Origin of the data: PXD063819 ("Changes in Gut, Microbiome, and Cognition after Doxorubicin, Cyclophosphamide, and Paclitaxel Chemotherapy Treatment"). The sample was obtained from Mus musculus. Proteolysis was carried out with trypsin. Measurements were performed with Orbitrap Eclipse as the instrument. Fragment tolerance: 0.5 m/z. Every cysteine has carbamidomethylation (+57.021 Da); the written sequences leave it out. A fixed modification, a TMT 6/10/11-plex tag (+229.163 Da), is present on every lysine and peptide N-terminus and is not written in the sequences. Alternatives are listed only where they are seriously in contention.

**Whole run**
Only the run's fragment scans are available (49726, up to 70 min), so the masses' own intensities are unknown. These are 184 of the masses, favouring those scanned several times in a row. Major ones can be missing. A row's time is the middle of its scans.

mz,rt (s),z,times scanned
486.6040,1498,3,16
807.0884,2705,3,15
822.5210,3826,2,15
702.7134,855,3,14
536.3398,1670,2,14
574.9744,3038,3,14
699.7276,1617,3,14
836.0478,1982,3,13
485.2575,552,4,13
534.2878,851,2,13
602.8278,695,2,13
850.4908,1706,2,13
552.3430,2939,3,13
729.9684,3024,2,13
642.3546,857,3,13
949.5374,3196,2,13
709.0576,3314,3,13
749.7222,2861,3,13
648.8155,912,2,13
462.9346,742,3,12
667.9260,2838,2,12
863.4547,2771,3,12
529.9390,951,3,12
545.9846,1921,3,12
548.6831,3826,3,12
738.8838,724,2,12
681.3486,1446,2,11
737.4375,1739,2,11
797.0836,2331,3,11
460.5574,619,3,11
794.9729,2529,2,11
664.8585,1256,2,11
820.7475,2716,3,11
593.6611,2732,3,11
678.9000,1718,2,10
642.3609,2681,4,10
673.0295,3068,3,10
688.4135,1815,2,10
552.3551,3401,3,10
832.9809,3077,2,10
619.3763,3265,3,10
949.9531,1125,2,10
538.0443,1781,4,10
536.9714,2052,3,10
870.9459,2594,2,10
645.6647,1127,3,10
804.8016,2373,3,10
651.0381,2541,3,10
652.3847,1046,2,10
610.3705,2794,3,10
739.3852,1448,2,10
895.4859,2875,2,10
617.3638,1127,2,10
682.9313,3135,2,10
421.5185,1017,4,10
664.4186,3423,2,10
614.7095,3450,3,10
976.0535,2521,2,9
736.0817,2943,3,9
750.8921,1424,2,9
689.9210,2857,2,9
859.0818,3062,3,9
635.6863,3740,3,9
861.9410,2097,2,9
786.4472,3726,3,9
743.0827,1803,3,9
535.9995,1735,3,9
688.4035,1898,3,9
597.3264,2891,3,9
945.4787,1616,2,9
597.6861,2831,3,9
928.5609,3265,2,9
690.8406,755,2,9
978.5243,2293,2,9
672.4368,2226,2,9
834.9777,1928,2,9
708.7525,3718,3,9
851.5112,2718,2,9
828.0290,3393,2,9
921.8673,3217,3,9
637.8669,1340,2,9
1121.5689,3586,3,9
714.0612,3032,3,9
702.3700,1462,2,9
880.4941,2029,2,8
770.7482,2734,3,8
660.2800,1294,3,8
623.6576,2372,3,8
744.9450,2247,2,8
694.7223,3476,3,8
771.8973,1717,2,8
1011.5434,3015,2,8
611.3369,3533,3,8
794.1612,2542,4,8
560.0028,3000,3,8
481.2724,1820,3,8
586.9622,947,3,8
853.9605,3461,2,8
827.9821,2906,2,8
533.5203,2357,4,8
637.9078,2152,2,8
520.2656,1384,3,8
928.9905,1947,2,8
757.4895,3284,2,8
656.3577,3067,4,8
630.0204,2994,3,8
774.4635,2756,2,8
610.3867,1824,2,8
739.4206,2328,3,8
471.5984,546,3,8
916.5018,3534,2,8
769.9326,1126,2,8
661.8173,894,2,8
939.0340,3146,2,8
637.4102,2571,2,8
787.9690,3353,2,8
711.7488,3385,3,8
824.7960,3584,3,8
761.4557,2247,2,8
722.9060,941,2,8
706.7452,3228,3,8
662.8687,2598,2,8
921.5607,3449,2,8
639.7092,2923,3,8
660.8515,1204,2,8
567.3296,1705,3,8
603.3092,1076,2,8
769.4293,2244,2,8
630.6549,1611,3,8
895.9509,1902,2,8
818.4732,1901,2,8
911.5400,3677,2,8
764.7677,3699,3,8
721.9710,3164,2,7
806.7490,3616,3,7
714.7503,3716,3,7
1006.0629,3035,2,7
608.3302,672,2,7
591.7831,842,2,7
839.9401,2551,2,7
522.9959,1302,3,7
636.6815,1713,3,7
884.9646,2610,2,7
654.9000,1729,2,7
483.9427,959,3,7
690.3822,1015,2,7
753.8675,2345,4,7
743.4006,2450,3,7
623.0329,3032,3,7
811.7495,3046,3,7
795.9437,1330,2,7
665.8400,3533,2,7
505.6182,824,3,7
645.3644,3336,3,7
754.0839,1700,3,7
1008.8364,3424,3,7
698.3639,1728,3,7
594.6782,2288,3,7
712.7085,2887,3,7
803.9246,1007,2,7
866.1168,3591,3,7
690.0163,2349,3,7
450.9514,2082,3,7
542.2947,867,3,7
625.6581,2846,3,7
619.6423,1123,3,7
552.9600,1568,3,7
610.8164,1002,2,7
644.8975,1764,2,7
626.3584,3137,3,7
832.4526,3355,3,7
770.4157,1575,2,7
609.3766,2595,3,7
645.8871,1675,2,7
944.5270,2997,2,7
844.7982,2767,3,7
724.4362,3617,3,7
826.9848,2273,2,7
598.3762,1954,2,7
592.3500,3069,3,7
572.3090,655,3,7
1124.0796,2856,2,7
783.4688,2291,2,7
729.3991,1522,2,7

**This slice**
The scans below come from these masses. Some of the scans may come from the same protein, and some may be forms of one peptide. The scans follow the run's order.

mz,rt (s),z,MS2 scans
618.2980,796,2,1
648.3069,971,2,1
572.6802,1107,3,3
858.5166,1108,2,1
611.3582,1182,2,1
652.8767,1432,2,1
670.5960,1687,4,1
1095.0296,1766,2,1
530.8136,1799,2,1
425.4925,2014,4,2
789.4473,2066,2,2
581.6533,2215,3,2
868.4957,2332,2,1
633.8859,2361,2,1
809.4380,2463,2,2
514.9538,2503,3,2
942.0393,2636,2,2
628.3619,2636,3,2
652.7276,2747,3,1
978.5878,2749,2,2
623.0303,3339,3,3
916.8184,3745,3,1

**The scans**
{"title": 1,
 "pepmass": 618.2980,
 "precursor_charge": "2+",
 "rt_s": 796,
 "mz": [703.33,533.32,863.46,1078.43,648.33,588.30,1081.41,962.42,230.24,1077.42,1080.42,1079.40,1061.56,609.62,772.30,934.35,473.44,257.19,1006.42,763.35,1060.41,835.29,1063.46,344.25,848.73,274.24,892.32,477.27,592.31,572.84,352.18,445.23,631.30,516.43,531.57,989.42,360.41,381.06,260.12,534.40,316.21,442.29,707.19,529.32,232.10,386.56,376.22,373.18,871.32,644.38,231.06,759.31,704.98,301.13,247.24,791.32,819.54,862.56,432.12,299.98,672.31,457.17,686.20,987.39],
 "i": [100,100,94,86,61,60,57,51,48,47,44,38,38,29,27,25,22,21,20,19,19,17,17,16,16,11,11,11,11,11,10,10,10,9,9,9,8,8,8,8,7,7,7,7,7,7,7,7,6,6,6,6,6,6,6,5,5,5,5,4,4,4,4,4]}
Match: NEDDCVVR
How sure: 0.99
Protein: Integrin beta-3 (Itgb3, O54890)
Labelled peaks:
y2 +VR: 274.24
y3 +V: 373.18
y4 +C: 533.32
y5 +D: 648.33
y6 +D: 763.35
y7 +E: 892.32
b1 +N: 344.25
b3 +ED: 588.30
b4 +D: 703.33
b5 +C: 863.46
b6 +V: 962.42
b7 +V: 1061.56
y2-NH3: 257.19
y5-NH3: 631.30
a1: 316.21
a2: 445.23
precursor-H2O 2+: 609.62
y4 isotope: 534.40

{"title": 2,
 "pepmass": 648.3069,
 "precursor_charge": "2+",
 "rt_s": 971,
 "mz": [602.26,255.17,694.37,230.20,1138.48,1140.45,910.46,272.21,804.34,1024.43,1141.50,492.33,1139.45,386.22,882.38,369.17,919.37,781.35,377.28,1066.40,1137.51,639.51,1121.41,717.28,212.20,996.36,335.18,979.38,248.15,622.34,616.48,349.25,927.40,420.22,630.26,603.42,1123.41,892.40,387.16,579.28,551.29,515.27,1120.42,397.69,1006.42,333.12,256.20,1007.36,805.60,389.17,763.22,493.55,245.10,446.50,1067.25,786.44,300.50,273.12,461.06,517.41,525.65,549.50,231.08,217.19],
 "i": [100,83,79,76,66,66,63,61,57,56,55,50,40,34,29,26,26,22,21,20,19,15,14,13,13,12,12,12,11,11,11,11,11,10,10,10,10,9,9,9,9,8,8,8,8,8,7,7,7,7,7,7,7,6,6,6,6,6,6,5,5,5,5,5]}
Match: FDSDSENPR
How sure: 0.99
Protein: Histocompatibility 2, T region locus 15 (H2-T15, A7VMS2)
Labelled peaks:
y2 +PR: 272.21
y3 +N: 386.22
y4 +E: 515.27
y5 +S: 602.26
y6 +D: 717.28
y7 +S: 804.34
y8 +D: 919.37
b1 +F: 377.28
b2 +D: 492.33
b3 +S: 579.28
b4 +D: 694.37
b5 +S: 781.35
b6 +E: 910.46
b7 +N: 1024.43
b8 +P: 1121.41
y2-NH3: 255.17
y3-NH3: 369.17
y7-H2O: 786.44
b5-H2O: 763.22
b6-H2O: 892.40
b7-H2O: 1006.42
a1: 349.25
a3: 551.29
a6: 882.38
precursor-H2O 2+: 639.51
y3 isotope: 387.16
y5 isotope: 603.42

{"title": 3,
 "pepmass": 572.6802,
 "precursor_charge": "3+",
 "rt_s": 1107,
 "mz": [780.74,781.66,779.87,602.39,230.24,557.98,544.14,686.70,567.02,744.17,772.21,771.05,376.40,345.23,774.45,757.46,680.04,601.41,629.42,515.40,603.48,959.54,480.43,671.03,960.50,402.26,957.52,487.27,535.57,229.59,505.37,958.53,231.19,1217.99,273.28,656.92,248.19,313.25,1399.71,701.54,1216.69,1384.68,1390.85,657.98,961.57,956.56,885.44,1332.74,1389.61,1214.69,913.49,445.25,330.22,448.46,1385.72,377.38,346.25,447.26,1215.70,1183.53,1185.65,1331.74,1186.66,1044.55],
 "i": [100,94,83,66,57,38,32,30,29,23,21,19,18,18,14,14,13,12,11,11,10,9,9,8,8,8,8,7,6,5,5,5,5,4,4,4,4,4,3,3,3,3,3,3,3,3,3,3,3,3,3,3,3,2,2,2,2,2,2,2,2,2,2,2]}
Match: DGLNQKPEK
How sure: 0.99
Protein: Solute carrier family 15 member 1 (Slc15a1, Q9JIP7)
Labelled peaks:
y1 +K: 376.40
y2 +E: 505.37
y3 +P: 602.39
y4 +K: 959.54
y4 2+: 480.43
y5 2+ +Q: 544.14
y6 2+ +N: 601.41
y8 2+ +GL: 686.70
b1 +D: 345.23
b2 +G: 402.26
b3 +L: 515.40
b4 +N: 629.42
b5 +Q: 757.46
b6 2+ +K: 557.98
b8 2+ +PE: 671.03
y5-H2O 2+: 535.57
precursor-H2O 3+: 567.02
y1 isotope: 377.38
y3 isotope: 603.48

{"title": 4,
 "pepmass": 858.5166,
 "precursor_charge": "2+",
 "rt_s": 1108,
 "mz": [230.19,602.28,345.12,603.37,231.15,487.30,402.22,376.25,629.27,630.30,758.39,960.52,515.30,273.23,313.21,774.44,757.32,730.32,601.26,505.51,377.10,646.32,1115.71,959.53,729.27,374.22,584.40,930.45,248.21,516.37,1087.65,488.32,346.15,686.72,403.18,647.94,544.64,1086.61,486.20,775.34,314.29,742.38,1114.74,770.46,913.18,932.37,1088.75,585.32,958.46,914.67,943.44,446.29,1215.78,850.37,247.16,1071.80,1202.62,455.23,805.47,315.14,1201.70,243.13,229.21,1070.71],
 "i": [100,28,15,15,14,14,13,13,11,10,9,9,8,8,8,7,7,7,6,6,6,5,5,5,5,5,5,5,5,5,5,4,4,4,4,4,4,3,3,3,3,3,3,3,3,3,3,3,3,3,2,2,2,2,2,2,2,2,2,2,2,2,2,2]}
The same neutral mass as scan 3, in a different charge state and at about the same time. Recurring here: that scan's b1, b2, b3, b4, b5, y1, y3 and y4.
Match: DGLNQKPEK
How sure: 0.99
Protein: Solute carrier family 15 member 1 (Slc15a1, Q9JIP7)
Labelled peaks:
y1 +K: 376.25
y3 +PE: 602.28
y4 +K: 959.53
y5 +Q: 1087.65
b1 +D: 345.12
b2 +G: 402.22
b3 +L: 515.30
b4 +N: 629.27
b5 +Q: 757.32
a2: 374.22
a6: 1086.61
a3 or y2-H2O: 487.30
b2 isotope: 403.18
y3 isotope: 603.37
y5 isotope: 1088.75

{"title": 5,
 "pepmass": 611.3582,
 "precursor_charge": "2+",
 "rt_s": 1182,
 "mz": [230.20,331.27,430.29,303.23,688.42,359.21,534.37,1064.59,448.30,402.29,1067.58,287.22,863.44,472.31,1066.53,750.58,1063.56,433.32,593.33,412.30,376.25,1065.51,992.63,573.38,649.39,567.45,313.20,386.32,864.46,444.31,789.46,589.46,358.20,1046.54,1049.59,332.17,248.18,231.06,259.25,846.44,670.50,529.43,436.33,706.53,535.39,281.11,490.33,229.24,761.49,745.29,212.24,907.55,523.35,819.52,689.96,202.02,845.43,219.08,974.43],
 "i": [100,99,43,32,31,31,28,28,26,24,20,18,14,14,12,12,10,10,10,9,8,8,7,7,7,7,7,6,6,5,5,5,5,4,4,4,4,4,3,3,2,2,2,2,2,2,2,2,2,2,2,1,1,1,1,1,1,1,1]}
Match: ELTDTGK
How sure: 0.99
Protein: Integrin beta-3 (Itgb3, O54890)
Labelled peaks:
y1 +K: 376.25
y2 +G: 433.32
y3 +T: 534.37
y4 +D: 649.39
y5 +T: 750.58
y6 +L: 863.44
b1 +E: 359.21
b2 +L: 472.31
b3 +T: 573.38
b4 +D: 688.42
b5 +T: 789.46
b6 +G: 846.44
y1-H2O: 358.20
b4-H2O: 670.50
a1: 331.27
a2: 444.31
y3 isotope: 535.39
y6 isotope: 864.46

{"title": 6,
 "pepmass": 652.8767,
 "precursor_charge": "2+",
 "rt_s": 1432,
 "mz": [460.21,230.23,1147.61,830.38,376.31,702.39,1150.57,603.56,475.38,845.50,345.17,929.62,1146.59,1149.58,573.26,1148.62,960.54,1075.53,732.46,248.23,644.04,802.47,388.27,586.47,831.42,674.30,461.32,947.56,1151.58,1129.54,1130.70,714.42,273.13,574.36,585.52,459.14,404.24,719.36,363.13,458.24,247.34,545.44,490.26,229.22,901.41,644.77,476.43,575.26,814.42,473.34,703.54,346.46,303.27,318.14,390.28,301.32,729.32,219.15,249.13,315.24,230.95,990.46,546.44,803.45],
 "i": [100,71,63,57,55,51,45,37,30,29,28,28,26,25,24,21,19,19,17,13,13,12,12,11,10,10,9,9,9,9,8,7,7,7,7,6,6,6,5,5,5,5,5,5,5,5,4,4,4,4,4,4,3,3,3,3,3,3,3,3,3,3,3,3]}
Match: DDIEQVK
How sure: 0.99
Protein: Integrin beta-3 (Itgb3, O54890)
Labelled peaks:
y1 +K: 376.31
y2 +V: 475.38
y3 +Q: 603.56
y4 +E: 732.46
y5 +I: 845.50
y6 +D: 960.54
b1 +D: 345.17
b2 +D: 460.21
b3 +I: 573.26
b4 +E: 702.39
b5 +Q: 830.38
b6 +V: 929.62
y2-NH3: 458.24
y3-NH3: 586.47
y4-H2O: 714.42
a3: 545.44
precursor-H2O 2+: 644.04
b2 isotope: 461.32
y2 isotope: 476.43
b3 isotope: 574.36
b4 isotope: 703.54
b5 isotope: 831.42

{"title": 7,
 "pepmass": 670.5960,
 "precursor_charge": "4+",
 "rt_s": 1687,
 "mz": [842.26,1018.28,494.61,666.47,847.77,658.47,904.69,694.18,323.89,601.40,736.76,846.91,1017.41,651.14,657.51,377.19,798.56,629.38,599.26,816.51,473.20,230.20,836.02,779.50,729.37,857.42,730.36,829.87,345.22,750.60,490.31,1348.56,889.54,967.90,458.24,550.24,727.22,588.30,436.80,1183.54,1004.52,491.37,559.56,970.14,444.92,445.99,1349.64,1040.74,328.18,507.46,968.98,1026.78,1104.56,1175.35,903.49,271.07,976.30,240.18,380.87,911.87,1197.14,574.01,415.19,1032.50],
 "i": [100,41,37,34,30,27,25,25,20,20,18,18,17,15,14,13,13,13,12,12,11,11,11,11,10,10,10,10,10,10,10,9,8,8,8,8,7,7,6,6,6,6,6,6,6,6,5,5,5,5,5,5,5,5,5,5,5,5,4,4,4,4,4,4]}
Match: FLRPEDSTRPSCFQQQQGLR
How sure: 0.99
Protein: Phosphoribosylformylglycinamidine synthase (Pfas, Q5SUR0)
Labelled peaks:
y3 +GLR: 345.22
y4 +Q: 473.20
y5 +Q: 601.40
y6 +Q: 729.37
y7 +Q: 857.42
y8 +F: 1004.52
y11 +PSC: 1348.56
y14 2+ +STR: 846.91
y15 2+ +D: 904.69
y17 2+ +PE: 1017.41
b1 +F: 377.19
b2 +L: 490.31
b3 2+ +R: 323.89
b5 2+ +PE: 436.80
b6 2+ +D: 494.61
b8 2+ +ST: 588.30
b13 2+: 911.87
b14 2+ +Q: 976.30
b14 3+: 651.14
b19 3+: 836.02
y2-NH3: 271.07
y3-NH3: 328.18
b3-NH3: 629.38
y11 isotope: 1349.64

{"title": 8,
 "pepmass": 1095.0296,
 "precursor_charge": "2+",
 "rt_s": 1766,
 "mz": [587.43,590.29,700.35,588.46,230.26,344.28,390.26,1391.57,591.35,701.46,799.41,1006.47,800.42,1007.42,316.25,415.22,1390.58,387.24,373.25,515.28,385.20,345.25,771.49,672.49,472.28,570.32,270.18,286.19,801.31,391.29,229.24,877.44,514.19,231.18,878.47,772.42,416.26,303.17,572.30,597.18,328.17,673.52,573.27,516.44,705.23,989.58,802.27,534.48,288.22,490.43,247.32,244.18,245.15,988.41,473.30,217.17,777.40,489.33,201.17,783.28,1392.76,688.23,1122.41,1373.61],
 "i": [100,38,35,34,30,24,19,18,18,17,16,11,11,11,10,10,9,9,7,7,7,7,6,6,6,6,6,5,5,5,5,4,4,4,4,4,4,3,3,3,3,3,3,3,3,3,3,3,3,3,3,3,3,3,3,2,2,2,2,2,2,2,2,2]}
Match: NAGDLVPATDETADAESGAR
How sure: 0.99
Protein: CDKN2A-interacting protein (Cdkn2aip, Q8BI72)
Labelled peaks:
y3 +GAR: 303.17
y4 +S: 390.26
y6 +AE: 590.29
y7 +D: 705.23
y9 +TA: 877.44
y10 +E: 1006.47
y14: 1390.58
b1 +N: 344.28
b2 +A: 415.22
b3 +G: 472.28
b4 +D: 587.43
b5 +L: 700.35
b6 +V: 799.41
y3-NH3: 286.19
y4-NH3: 373.25
y6-H2O: 572.30
y7-NH3: 688.23
y10-H2O: 988.41
y14-NH3: 1373.61
b4-NH3: 570.32
a1: 316.25
a2: 387.24
a5: 672.49
a6: 771.49
y4 isotope: 391.29
b2 isotope: 416.26
b3 isotope: 473.30
b4 isotope: 588.46
y6 isotope: 591.35
b5 isotope: 701.46
b6 isotope: 800.42

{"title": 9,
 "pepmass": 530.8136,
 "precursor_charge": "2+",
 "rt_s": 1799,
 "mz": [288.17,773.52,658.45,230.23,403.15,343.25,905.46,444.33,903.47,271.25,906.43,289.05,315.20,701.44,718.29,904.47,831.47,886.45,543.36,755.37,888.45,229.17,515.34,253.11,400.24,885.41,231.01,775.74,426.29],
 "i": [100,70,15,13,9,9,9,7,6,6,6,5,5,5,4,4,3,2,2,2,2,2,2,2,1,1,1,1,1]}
Match: LTVDDIR
How sure: 0.99
Protein: Glucose-6-phosphate 1-dehydrogenase X (G6pdx, Q00612)
Labelled peaks:
y2 +IR: 288.17
y3 +D: 403.15
y6 +TVD: 718.29
b1 +L: 343.25
b2 +T: 444.33
b3 +V: 543.36
b4 +D: 658.45
b5 +D: 773.52
b6 +I: 886.45
y2-NH3: 271.25
y6-NH3: 701.44
b2-H2O: 426.29
b5-H2O: 755.37
a1: 315.20
a3: 515.34

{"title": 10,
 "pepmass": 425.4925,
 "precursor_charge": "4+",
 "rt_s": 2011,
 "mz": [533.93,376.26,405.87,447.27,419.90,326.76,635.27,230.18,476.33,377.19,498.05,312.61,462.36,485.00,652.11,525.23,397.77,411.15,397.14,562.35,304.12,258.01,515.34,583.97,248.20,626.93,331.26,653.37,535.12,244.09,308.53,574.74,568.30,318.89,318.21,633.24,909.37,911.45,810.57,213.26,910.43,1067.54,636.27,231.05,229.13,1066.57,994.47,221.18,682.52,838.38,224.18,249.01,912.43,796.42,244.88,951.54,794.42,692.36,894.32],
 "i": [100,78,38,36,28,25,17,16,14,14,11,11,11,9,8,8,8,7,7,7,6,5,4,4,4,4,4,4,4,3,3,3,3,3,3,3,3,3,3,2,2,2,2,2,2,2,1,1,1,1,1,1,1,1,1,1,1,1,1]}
Match: REHWLDWAK
How sure: 0.99
Protein: Solute carrier family 15 member 1 (Slc15a1, Q9JIP7)
Labelled peaks:
y1 +K: 376.26
y2 +A: 447.27
y3 +W: 633.24
b2 +RE: 515.34
b3 +H: 652.11
b3 2+: 326.76
b4 +W: 838.38
b4 2+: 419.90
b5 +L: 951.54
b5 2+: 476.33
b6 +D: 1066.57
b6 2+: 533.93
b7 2+ +W: 626.93
y7-H2O 2+: 583.97
b3-NH3: 635.27
b8-H2O 2+: 653.37
b6-NH3 2+ or b6-H2O 2+: 525.23
y1 isotope: 377.19
b3-NH3 isotope: 636.27

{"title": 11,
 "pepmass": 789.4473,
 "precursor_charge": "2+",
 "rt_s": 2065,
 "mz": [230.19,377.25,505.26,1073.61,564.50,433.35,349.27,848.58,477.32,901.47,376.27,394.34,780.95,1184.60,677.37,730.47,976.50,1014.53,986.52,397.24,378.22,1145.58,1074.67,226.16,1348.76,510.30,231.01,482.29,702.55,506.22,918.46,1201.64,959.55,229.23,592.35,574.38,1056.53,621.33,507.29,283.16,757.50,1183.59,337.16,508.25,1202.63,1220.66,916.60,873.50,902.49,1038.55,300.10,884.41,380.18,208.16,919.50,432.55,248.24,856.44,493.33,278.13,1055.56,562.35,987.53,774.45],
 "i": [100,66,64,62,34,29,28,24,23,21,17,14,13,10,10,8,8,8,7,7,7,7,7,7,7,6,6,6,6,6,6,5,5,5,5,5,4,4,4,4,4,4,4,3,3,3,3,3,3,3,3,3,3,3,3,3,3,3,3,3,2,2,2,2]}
Match: FQPQGNIMGK
How sure: 0.99
Protein: Solute carrier family 15 member 1 (Slc15a1, Q9JIP7)
Labelled peaks:
y1 +K: 376.27
y2 +G: 433.35
y3 +M: 564.50
y4 +I: 677.37
y6 +GN: 848.58
y7 +Q: 976.50
y8 +P: 1073.61
y9 +Q: 1201.64
b1 +F: 377.25
b2 +Q: 505.26
b4 +PQ: 730.47
b6 +GN: 901.47
b7 +I: 1014.53
b8 +M: 1145.58
b9 +G: 1202.63
y5-NH3: 774.45
y7-NH3: 959.55
y8-H2O: 1055.56
y8-NH3: 1056.53
b6-NH3: 884.41
a1: 349.27
a2: 477.32
a3: 574.38
a4: 702.55
a6: 873.50
a7: 986.52
b9-H2O or y9-NH3: 1184.60
b1 isotope: 378.22
b2 isotope: 506.22
b6 isotope: 902.49
y8 isotope: 1074.67

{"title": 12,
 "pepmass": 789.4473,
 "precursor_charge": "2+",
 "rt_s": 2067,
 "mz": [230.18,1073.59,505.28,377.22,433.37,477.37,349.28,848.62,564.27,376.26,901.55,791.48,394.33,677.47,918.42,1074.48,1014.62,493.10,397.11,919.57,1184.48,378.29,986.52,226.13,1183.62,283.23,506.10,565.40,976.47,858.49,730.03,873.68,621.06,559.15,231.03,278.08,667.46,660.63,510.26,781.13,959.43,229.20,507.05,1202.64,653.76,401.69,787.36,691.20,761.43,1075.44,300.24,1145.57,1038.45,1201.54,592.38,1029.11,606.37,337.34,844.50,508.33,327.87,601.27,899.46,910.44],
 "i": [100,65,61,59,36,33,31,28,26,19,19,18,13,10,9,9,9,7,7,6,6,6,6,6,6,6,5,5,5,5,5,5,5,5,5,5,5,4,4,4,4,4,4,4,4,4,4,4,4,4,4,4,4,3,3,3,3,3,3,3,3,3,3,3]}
The same precursor as scan 11 and at about the same time. Shared peaks include scan 11's b9, y1, y2, y3, y4, y6, y7 and y8.
Match: FQPQGNIMGK
How sure: 0.99
Protein: Solute carrier family 15 member 1 (Slc15a1, Q9JIP7)
Labelled peaks:
y1 +K: 376.26
y2 +G: 433.37
y3 +M: 564.27
y4 +I: 677.47
y5 +N: 791.48
y6 +G: 848.62
y7 +Q: 976.47
y8 +P: 1073.59
b1 +F: 377.22
b2 +Q: 505.28
b5 +PQG: 787.36
b6 +N: 901.55
b7 +I: 1014.62
b8 +M: 1145.57
b9 +G: 1202.64
y9-H2O: 1183.62
a1: 349.28
a2: 477.37
b1 isotope: 378.29
b2 isotope: 506.10
y3 isotope: 565.40
y8 isotope: 1074.48

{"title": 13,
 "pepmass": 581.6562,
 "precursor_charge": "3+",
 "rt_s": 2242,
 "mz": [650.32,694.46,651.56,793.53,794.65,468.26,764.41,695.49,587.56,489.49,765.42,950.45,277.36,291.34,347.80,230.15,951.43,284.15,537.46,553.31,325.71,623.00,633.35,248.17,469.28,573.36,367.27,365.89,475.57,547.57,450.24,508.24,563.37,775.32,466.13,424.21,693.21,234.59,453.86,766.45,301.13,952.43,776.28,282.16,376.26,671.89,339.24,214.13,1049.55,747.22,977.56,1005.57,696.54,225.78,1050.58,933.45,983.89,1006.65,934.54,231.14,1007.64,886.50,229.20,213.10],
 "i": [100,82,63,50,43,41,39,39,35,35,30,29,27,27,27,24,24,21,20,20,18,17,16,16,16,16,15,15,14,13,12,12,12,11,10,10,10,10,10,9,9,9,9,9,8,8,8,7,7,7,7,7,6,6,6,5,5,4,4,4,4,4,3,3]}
Match: HTLLVWNPSQYR
How sure: 0.99
Protein: Solute carrier family 15 member 1 (Slc15a1, Q9JIP7)
Labelled peaks:
y3 +QYR: 466.13
y4 +S: 553.31
y4 2+: 277.36
y5 +P: 650.32
y5 2+: 325.71
y6 +N: 764.41
y7 +W: 950.45
y8 +V: 1049.55
b1 +H: 367.27
b2 +T: 468.26
b2 2+: 234.59
b3 2+ +L: 291.34
b4 +L: 694.46
b4 2+: 347.80
b5 +V: 793.53
b7 2+ +WN: 547.57
y5-NH3: 633.35
y7-NH3: 933.45
b2-H2O: 450.24
b3-H2O: 563.37
a1: 339.24
b2 isotope: 469.28
b4 isotope: 695.49
y7-NH3 isotope: 934.54
y8 isotope: 1050.58

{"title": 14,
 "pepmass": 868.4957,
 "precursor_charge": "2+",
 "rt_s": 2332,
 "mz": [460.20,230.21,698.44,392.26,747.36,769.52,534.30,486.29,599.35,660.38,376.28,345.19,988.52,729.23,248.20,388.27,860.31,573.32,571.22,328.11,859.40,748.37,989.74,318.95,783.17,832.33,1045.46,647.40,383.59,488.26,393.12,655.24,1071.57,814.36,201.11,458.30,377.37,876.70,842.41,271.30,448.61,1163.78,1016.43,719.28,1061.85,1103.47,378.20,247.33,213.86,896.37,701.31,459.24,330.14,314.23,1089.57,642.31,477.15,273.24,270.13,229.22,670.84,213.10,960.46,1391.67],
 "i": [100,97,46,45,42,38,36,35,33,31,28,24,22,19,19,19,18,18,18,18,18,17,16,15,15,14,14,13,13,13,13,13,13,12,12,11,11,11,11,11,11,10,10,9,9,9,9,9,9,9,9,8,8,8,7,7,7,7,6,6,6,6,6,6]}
Match: DDLSSIQTLGTK
How sure: 0.99
Protein: Integrin beta-3 (Itgb3, O54890)
Labelled peaks:
y1 +K: 376.28
y2 +T: 477.15
y3 +G: 534.30
y4 +L: 647.40
y9: 1163.78
y11 +DL: 1391.67
b1 +D: 345.19
b2 +D: 460.20
b3 +L: 573.32
b4 +S: 660.38
b5 +S: 747.36
b7 +IQ: 988.52
b8 +T: 1089.57
y7-H2O 2+: 486.29
b4-H2O: 642.31
b6-H2O: 842.41
b8-H2O: 1071.57
a5: 719.28
a7: 960.46

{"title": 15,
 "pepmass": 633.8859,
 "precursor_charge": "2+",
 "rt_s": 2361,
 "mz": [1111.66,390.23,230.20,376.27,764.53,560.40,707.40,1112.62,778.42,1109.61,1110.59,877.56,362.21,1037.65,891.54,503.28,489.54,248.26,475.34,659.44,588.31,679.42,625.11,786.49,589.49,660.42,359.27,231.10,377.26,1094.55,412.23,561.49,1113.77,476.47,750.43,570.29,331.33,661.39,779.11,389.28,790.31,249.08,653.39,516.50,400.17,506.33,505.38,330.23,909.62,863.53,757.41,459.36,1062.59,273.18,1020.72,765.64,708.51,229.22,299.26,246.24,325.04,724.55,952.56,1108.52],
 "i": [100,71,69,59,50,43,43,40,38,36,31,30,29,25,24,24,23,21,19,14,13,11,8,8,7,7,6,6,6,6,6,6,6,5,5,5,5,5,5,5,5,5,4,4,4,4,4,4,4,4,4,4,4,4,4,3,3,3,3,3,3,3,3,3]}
Match: CIGFAIK
How sure: 0.99
Protein: Solute carrier family 15 member 1 (Slc15a1, Q9JIP7)
Labelled peaks:
y1 +K: 376.27
y2 +I: 489.54
y3 +A: 560.40
y5 +GF: 764.53
y6 +I: 877.56
b1 +C: 390.23
b2 +I: 503.28
b5 +GFA: 778.42
b6 +I: 891.54
y1-NH3: 359.27
a1: 362.21
a2: 475.34
a4: 679.42
a5: 750.43
a6: 863.53
y4 or b4: 707.40
y1 isotope: 377.26
y3 isotope: 561.49
y5 isotope: 765.64

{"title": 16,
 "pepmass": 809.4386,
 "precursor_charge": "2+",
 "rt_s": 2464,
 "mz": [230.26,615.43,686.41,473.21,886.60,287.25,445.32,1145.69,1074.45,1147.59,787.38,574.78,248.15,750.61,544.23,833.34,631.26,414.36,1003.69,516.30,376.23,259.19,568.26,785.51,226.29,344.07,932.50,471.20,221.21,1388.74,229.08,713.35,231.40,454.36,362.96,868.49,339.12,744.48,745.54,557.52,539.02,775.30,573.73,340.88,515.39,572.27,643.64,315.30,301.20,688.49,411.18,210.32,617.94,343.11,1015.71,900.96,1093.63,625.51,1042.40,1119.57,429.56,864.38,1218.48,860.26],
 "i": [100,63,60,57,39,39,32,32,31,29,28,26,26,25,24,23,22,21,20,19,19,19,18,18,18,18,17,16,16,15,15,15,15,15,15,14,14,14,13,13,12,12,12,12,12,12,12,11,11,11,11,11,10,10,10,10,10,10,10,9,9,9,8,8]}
Match: GWAAAVTFNPQAR
How sure: 0.99
Protein: Phosphoribosylformylglycinamidine synthase (Pfas, Q5SUR0)
Labelled peaks:
y4: 471.20
y7 +TFN: 833.34
y8 +V: 932.50
y9 +A: 1003.69
y10 +A: 1074.45
y11 +A: 1145.69
b1 +G: 287.25
b2 +W: 473.21
b3 +A: 544.23
b4 +A: 615.43
b5 +A: 686.41
b6 +V: 785.51
b7 +T: 886.60
b9 +FN: 1147.59
y2-NH3: 229.08
y4-NH3: 454.36
y5-NH3: 568.26
b7-H2O: 868.49
b8-H2O: 1015.71
a1: 259.19
a2: 445.32
a3: 516.30

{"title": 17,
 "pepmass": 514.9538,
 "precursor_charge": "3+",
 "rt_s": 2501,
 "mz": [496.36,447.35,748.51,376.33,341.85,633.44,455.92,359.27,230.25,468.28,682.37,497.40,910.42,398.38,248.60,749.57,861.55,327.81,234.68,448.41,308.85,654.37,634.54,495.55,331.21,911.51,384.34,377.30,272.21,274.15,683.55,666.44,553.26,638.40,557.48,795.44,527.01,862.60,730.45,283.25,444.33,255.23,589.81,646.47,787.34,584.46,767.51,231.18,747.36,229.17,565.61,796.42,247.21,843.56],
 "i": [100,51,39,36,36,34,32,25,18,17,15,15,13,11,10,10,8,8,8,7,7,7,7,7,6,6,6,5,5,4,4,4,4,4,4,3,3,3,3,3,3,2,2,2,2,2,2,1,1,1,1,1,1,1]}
Against scan 10, this peptide measures about 156.10 Da lighter. Shared peaks include scan 10's y1, y2 and y3. Moved by the same mass, divided by the ion's charge: scan 10's b2 to 359.27 (b1 here), b3 to 496.36 (b2 here), b3 2+ to 248.60 (b2 2+ here), b4 to 682.37 (b3 here), b4 2+ to 341.85 (b3 2+ here).
Match: EHWLDWAK
How sure: 0.99
Protein: Solute carrier family 15 member 1 (Slc15a1, Q9JIP7)
Labelled peaks:
y1 +K: 376.33
y2 +A: 447.35
y3 +W: 633.44
y4 +D: 748.51
y5 +L: 861.55
b1 +E: 359.27
b2 +H: 496.36
b2 2+: 248.60
b3 +W: 682.37
b3 2+: 341.85
b4 +L: 795.44
b4 2+: 398.38
b5 +D: 910.42
b5 2+: 455.92
y4-H2O: 730.45
a1: 331.21
a2: 468.28
a3: 654.37
y1 isotope: 377.30
y2 isotope: 448.41
b2 isotope: 497.40
y3 isotope: 634.54
b3 isotope: 683.55
y4 isotope: 749.57
b4 isotope: 796.42
y5 isotope: 862.60
b5 isotope: 911.51

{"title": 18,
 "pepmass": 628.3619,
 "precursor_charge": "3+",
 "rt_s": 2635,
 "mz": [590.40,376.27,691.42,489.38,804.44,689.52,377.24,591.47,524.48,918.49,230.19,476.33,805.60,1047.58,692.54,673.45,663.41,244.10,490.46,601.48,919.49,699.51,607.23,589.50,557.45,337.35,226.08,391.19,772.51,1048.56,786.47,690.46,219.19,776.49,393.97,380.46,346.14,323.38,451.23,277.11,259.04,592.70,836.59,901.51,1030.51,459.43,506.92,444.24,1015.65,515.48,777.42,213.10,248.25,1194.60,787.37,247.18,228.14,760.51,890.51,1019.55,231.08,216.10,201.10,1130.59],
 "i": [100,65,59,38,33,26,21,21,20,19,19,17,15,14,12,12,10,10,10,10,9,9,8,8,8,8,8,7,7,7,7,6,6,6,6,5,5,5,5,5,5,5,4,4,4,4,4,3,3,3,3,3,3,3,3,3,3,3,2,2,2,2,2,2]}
Match: FVNTLNEM(+15.99)VTIK
How sure: 0.99
Protein: Solute carrier family 15 member 1 (Slc15a1, Q9JIP7)
Labelled peaks:
y1 +K: 376.27
y2 +I: 489.38
y4 +VT: 689.52
y5 +M(+15.99): 836.59
b2 +FV: 476.33
b4 +NT: 691.42
b5 +L: 804.44
b6 +N: 918.49
b7 +E: 1047.58
b7 2+: 524.48
b8 +M(+15.99): 1194.60
b4-H2O: 673.45
b5-H2O: 786.47
b6-NH3: 901.51
b7-NH3: 1030.51
a4: 663.41
a5: 776.49
y3 or b3: 590.40
y2 isotope: 490.46
y4 isotope: 690.46
b4 isotope: 692.54
b5 isotope: 805.60
b6 isotope: 919.49
b7 isotope: 1048.56

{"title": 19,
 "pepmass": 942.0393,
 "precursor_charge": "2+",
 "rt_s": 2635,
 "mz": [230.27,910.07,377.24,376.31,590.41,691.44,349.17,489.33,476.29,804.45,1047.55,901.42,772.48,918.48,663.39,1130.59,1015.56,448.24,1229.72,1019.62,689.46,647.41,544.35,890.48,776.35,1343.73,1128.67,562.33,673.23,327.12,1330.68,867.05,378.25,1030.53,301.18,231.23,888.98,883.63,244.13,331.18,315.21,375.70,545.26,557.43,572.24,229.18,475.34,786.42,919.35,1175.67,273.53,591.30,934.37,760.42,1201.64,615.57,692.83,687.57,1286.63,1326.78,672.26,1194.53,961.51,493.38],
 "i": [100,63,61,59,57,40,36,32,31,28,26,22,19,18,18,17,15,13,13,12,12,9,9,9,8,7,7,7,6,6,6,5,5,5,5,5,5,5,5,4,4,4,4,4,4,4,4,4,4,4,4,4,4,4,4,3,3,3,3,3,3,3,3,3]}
The same neutral mass as scan 18, at another charge and at about the same time. Recurring here: scan 18's b4, b5, b6, b7, b8, y1, y2 and y4.
Match: FVNTLNEM(+15.99)VTIK
How sure: 0.99
Protein: Solute carrier family 15 member 1 (Slc15a1, Q9JIP7)
Labelled peaks:
y1 +K: 376.31
y2 +I: 489.33
y3 +T: 590.41
y4 +V: 689.46
y9 2+: 647.41
b1 +F: 377.24
b2 +V: 476.29
b4 +NT: 691.44
b5 +L: 804.45
b6 +N: 918.48
b7 +E: 1047.55
b8 +M(+15.99): 1194.53
y8-NH3: 1175.67
b5-H2O: 786.42
b6-NH3: 901.42
b7-NH3: 1030.53
a1: 349.17
a2: 448.24
a3: 562.33
a4: 663.39
a5: 776.35
a6: 890.48
a7: 1019.62
b1 isotope: 378.25
y3 isotope: 591.30
b6 isotope: 919.35

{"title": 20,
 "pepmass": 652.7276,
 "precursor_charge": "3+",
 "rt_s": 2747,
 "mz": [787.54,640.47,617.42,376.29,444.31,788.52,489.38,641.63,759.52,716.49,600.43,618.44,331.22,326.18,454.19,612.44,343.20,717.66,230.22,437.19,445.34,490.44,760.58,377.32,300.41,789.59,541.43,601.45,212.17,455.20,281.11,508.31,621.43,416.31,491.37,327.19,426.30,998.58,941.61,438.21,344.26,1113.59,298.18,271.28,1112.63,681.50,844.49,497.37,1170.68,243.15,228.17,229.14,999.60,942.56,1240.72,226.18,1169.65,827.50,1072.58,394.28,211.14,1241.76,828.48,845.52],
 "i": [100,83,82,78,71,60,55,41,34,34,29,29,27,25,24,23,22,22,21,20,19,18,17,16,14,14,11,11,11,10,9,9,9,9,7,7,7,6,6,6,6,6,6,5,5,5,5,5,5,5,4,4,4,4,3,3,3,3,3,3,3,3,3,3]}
Match: TLPVFPGGNQVQIK
How sure: 0.99
Protein: Solute carrier family 15 member 1 (Slc15a1, Q9JIP7)
Labelled peaks:
y1 +K: 376.29
y2 +I: 489.38
y3 +Q: 617.42
y4 +V: 716.49
y5 +Q: 844.49
y7 2+ +GN: 508.31
y8 +G: 1072.58
y9 +P: 1169.65
b1 +T: 331.22
b2 +L: 444.31
b3 +P: 541.43
b4 +V: 640.47
b5 +F: 787.54
b8 +PGG: 998.58
b9 +N: 1112.63
b10 +Q: 1240.72
y3-NH3: 600.43
y5-NH3: 827.50
b2-H2O: 426.30
a2: 416.31
a5: 759.52
y1 isotope: 377.32
b2 isotope: 445.34
y2 isotope: 490.44
y3-NH3 isotope: 601.45
y3 isotope: 618.44
b4 isotope: 641.63
b5 isotope: 788.52
y5 isotope: 845.52
b8 isotope: 999.60
b10 isotope: 1241.76

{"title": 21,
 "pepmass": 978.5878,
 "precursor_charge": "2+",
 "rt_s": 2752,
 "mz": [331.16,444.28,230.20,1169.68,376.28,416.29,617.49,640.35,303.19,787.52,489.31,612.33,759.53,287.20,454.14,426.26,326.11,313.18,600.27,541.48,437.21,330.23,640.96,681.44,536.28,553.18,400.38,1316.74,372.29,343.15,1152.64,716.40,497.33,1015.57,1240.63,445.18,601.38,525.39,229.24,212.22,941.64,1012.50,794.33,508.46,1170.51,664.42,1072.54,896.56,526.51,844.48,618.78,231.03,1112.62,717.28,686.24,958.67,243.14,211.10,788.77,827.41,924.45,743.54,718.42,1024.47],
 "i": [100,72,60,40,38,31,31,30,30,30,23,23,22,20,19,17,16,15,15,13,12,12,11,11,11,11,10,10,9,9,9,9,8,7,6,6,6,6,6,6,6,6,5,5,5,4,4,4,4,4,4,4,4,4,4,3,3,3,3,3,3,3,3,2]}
The same neutral mass as scan 20, in a different charge state and at about the same time. The peaks in common include scan 20's y1, y2, y3, y4, y5, y7 2+, y8 and y9.
Match: TLPVFPGGNQVQIK
How sure: 0.99
Protein: Solute carrier family 15 member 1 (Slc15a1, Q9JIP7)
Labelled peaks:
y1 +K: 376.28
y2 +I: 489.31
y3 +Q: 617.49
y4 +V: 716.40
y5 +Q: 844.48
y6 +N: 958.67
y7 +G: 1015.57
y7 2+: 508.46
y8 +G: 1072.54
y9 +P: 1169.68
y10 +F: 1316.74
b1 +T: 331.16
b2 +L: 444.28
b3 +P: 541.48
b4 +V: 640.35
b5 +F: 787.52
b9: 1112.62
b10 +Q: 1240.63
y9-NH3: 1152.64
b2-H2O: 426.26
a1: 303.19
a2: 416.29
a4: 612.33
a5: 759.53
b2 isotope: 445.18
y4 isotope: 717.28
y9 isotope: 1170.51

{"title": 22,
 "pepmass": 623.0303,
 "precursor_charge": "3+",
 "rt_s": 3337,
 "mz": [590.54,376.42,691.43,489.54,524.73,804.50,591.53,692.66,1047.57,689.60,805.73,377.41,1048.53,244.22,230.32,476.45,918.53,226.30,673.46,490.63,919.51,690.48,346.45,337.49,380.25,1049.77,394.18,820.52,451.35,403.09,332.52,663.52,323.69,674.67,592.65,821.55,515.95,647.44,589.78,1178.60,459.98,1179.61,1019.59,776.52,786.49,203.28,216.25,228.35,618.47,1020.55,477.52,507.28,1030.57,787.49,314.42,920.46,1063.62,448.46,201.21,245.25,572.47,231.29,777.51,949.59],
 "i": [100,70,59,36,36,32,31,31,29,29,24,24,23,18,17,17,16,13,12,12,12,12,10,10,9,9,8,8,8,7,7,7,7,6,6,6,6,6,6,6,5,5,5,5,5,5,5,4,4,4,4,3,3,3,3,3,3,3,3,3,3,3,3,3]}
Against scan 18, this peptide measures about 15.99 Da lighter. Recurring here: scan 18's b4, b5, b6, b7, b7 2+, y1, y2 and y4. Moved by the same mass: that scan's b8 to 1178.60, y5 to 820.52.
Match: FVNTLNEMVTIK
How sure: 0.99
Protein: Solute carrier family 15 member 1 (Slc15a1, Q9JIP7)
Labelled peaks:
y1 +K: 376.42
y2 +I: 489.54
y4 +VT: 689.60
y5 +M: 820.52
y6 +E: 949.59
y7 +N: 1063.62
b2 +FV: 476.45
b4 +NT: 691.43
b4 2+: 346.45
b5 +L: 804.50
b6 +N: 918.53
b6 2+: 459.98
b7 +E: 1047.57
b7 2+: 524.73
b8 +M: 1178.60
b4-H2O: 673.46
a2: 448.46
y3 or b3: 590.54
b2 isotope: 477.52
y2 isotope: 490.63
y4 isotope: 690.48
b6 isotope: 919.51
b7 isotope: 1048.53
b8 isotope: 1179.61

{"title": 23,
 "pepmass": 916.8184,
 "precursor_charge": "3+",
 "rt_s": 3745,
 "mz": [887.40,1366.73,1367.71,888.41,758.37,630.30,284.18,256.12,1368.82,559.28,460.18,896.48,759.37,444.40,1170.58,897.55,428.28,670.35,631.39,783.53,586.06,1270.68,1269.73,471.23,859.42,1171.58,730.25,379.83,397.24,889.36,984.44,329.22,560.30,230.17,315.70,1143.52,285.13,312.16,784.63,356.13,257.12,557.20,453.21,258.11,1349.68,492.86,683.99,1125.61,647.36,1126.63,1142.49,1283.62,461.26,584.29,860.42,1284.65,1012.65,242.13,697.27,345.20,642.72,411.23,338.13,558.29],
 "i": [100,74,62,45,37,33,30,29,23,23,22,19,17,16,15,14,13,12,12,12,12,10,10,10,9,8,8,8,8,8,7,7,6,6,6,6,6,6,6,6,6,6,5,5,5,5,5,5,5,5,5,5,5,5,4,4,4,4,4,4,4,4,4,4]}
Match: DDVAQEPWLVPGSNDLLLEVGPR
How sure: 0.99
Protein: Phosphoribosylformylglycinamidine synthase (Pfas, Q5SUR0)
Labelled peaks:
y3 +GPR: 329.22
y4 +V: 428.28
y5 +E: 557.20
y6 +L: 670.35
y7 +L: 783.53
y8 +L: 896.48
y10 +ND: 1125.61
y12 +GS: 1269.73
y13 +P: 1366.73
y13 2+: 683.99
b1 +D: 345.20
b2 +D: 460.18
b3 +V: 559.28
b4 +A: 630.30
b5 +Q: 758.37
b5 2+: 379.83
b6 +E: 887.40
b6 2+: 444.40
b7 +P: 984.44
b8 +W: 1170.58
b8 2+: 586.06
b9 +L: 1283.62
y3-NH3: 312.16
y4-NH3: 411.23
y13-NH3: 1349.68
a6: 859.42
b2 isotope: 461.26
b3 isotope: 560.30
b4 isotope: 631.39
b5 isotope: 759.37
y7 isotope: 784.63
b6 isotope: 888.41
y8 isotope: 897.55
b8 isotope: 1171.58
b9 isotope: 1284.65
y13 isotope: 1367.71

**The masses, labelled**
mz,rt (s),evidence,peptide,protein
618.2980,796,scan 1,NEDDCVVR,Itgb3
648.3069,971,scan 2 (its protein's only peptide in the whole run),FDSDSENPR,H2-T15 (rests on one peptide)
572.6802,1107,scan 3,DGLNQKPEK,Slc15a1
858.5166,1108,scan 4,DGLNQKPEK,Slc15a1
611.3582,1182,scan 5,ELTDTGK,Itgb3
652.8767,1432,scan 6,DDIEQVK,Itgb3
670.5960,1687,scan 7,FLRPEDSTRPSCFQQQQGLR,Pfas
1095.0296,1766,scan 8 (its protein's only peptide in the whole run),NAGDLVPATDETADAESGAR,Cdkn2aip (rests on one peptide)
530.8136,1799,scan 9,LTVDDIR,G6pdx
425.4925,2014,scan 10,REHWLDWAK,Slc15a1
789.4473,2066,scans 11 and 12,FQPQGNIMGK,Slc15a1
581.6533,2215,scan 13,HTLLVWNPSQYR,Slc15a1
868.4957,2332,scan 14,DDLSSIQTLGTK,Itgb3
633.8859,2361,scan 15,CIGFAIK,Slc15a1
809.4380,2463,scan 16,GWAAAVTFNPQAR,Pfas
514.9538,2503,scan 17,EHWLDWAK,Slc15a1
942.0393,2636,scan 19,FVNTLNEM(+15.99)VTIK,Slc15a1
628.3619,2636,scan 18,FVNTLNEM(+15.99)VTIK,Slc15a1
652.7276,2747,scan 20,TLPVFPGGNQVQIK,Slc15a1
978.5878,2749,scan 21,TLPVFPGGNQVQIK,Slc15a1
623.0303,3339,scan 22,FVNTLNEMVTIK,Slc15a1
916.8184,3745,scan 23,DDVAQEPWLVPGSNDLLLEVGPR,Pfas

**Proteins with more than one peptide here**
- Scans 1, 5, 6 and 14: 4 peptides of Integrin beta-3 (Itgb3, O54890). These scans cover residues 151-162, 662-675 and 684-691 of its 787 residues.
- Scans 3, 4, 10, 11, 12, 13, 15, 17, 18, 19, 20, 21 and 22: 8 peptides of Solute carrier family 15 member 1 (Slc15a1, Q9JIP7). These scans cover residues 226-235, 239-245, 258-266, 385-398, 461-472, 476-484 and 491-502 of its 709 residues.
- Scans 7, 16 and 23: 3 peptides of Phosphoribosylformylglycinamidine synthase (Pfas, Q5SUR0). These scans cover residues 71-93, 283-302 and 1127-1139 of its 1337 residues.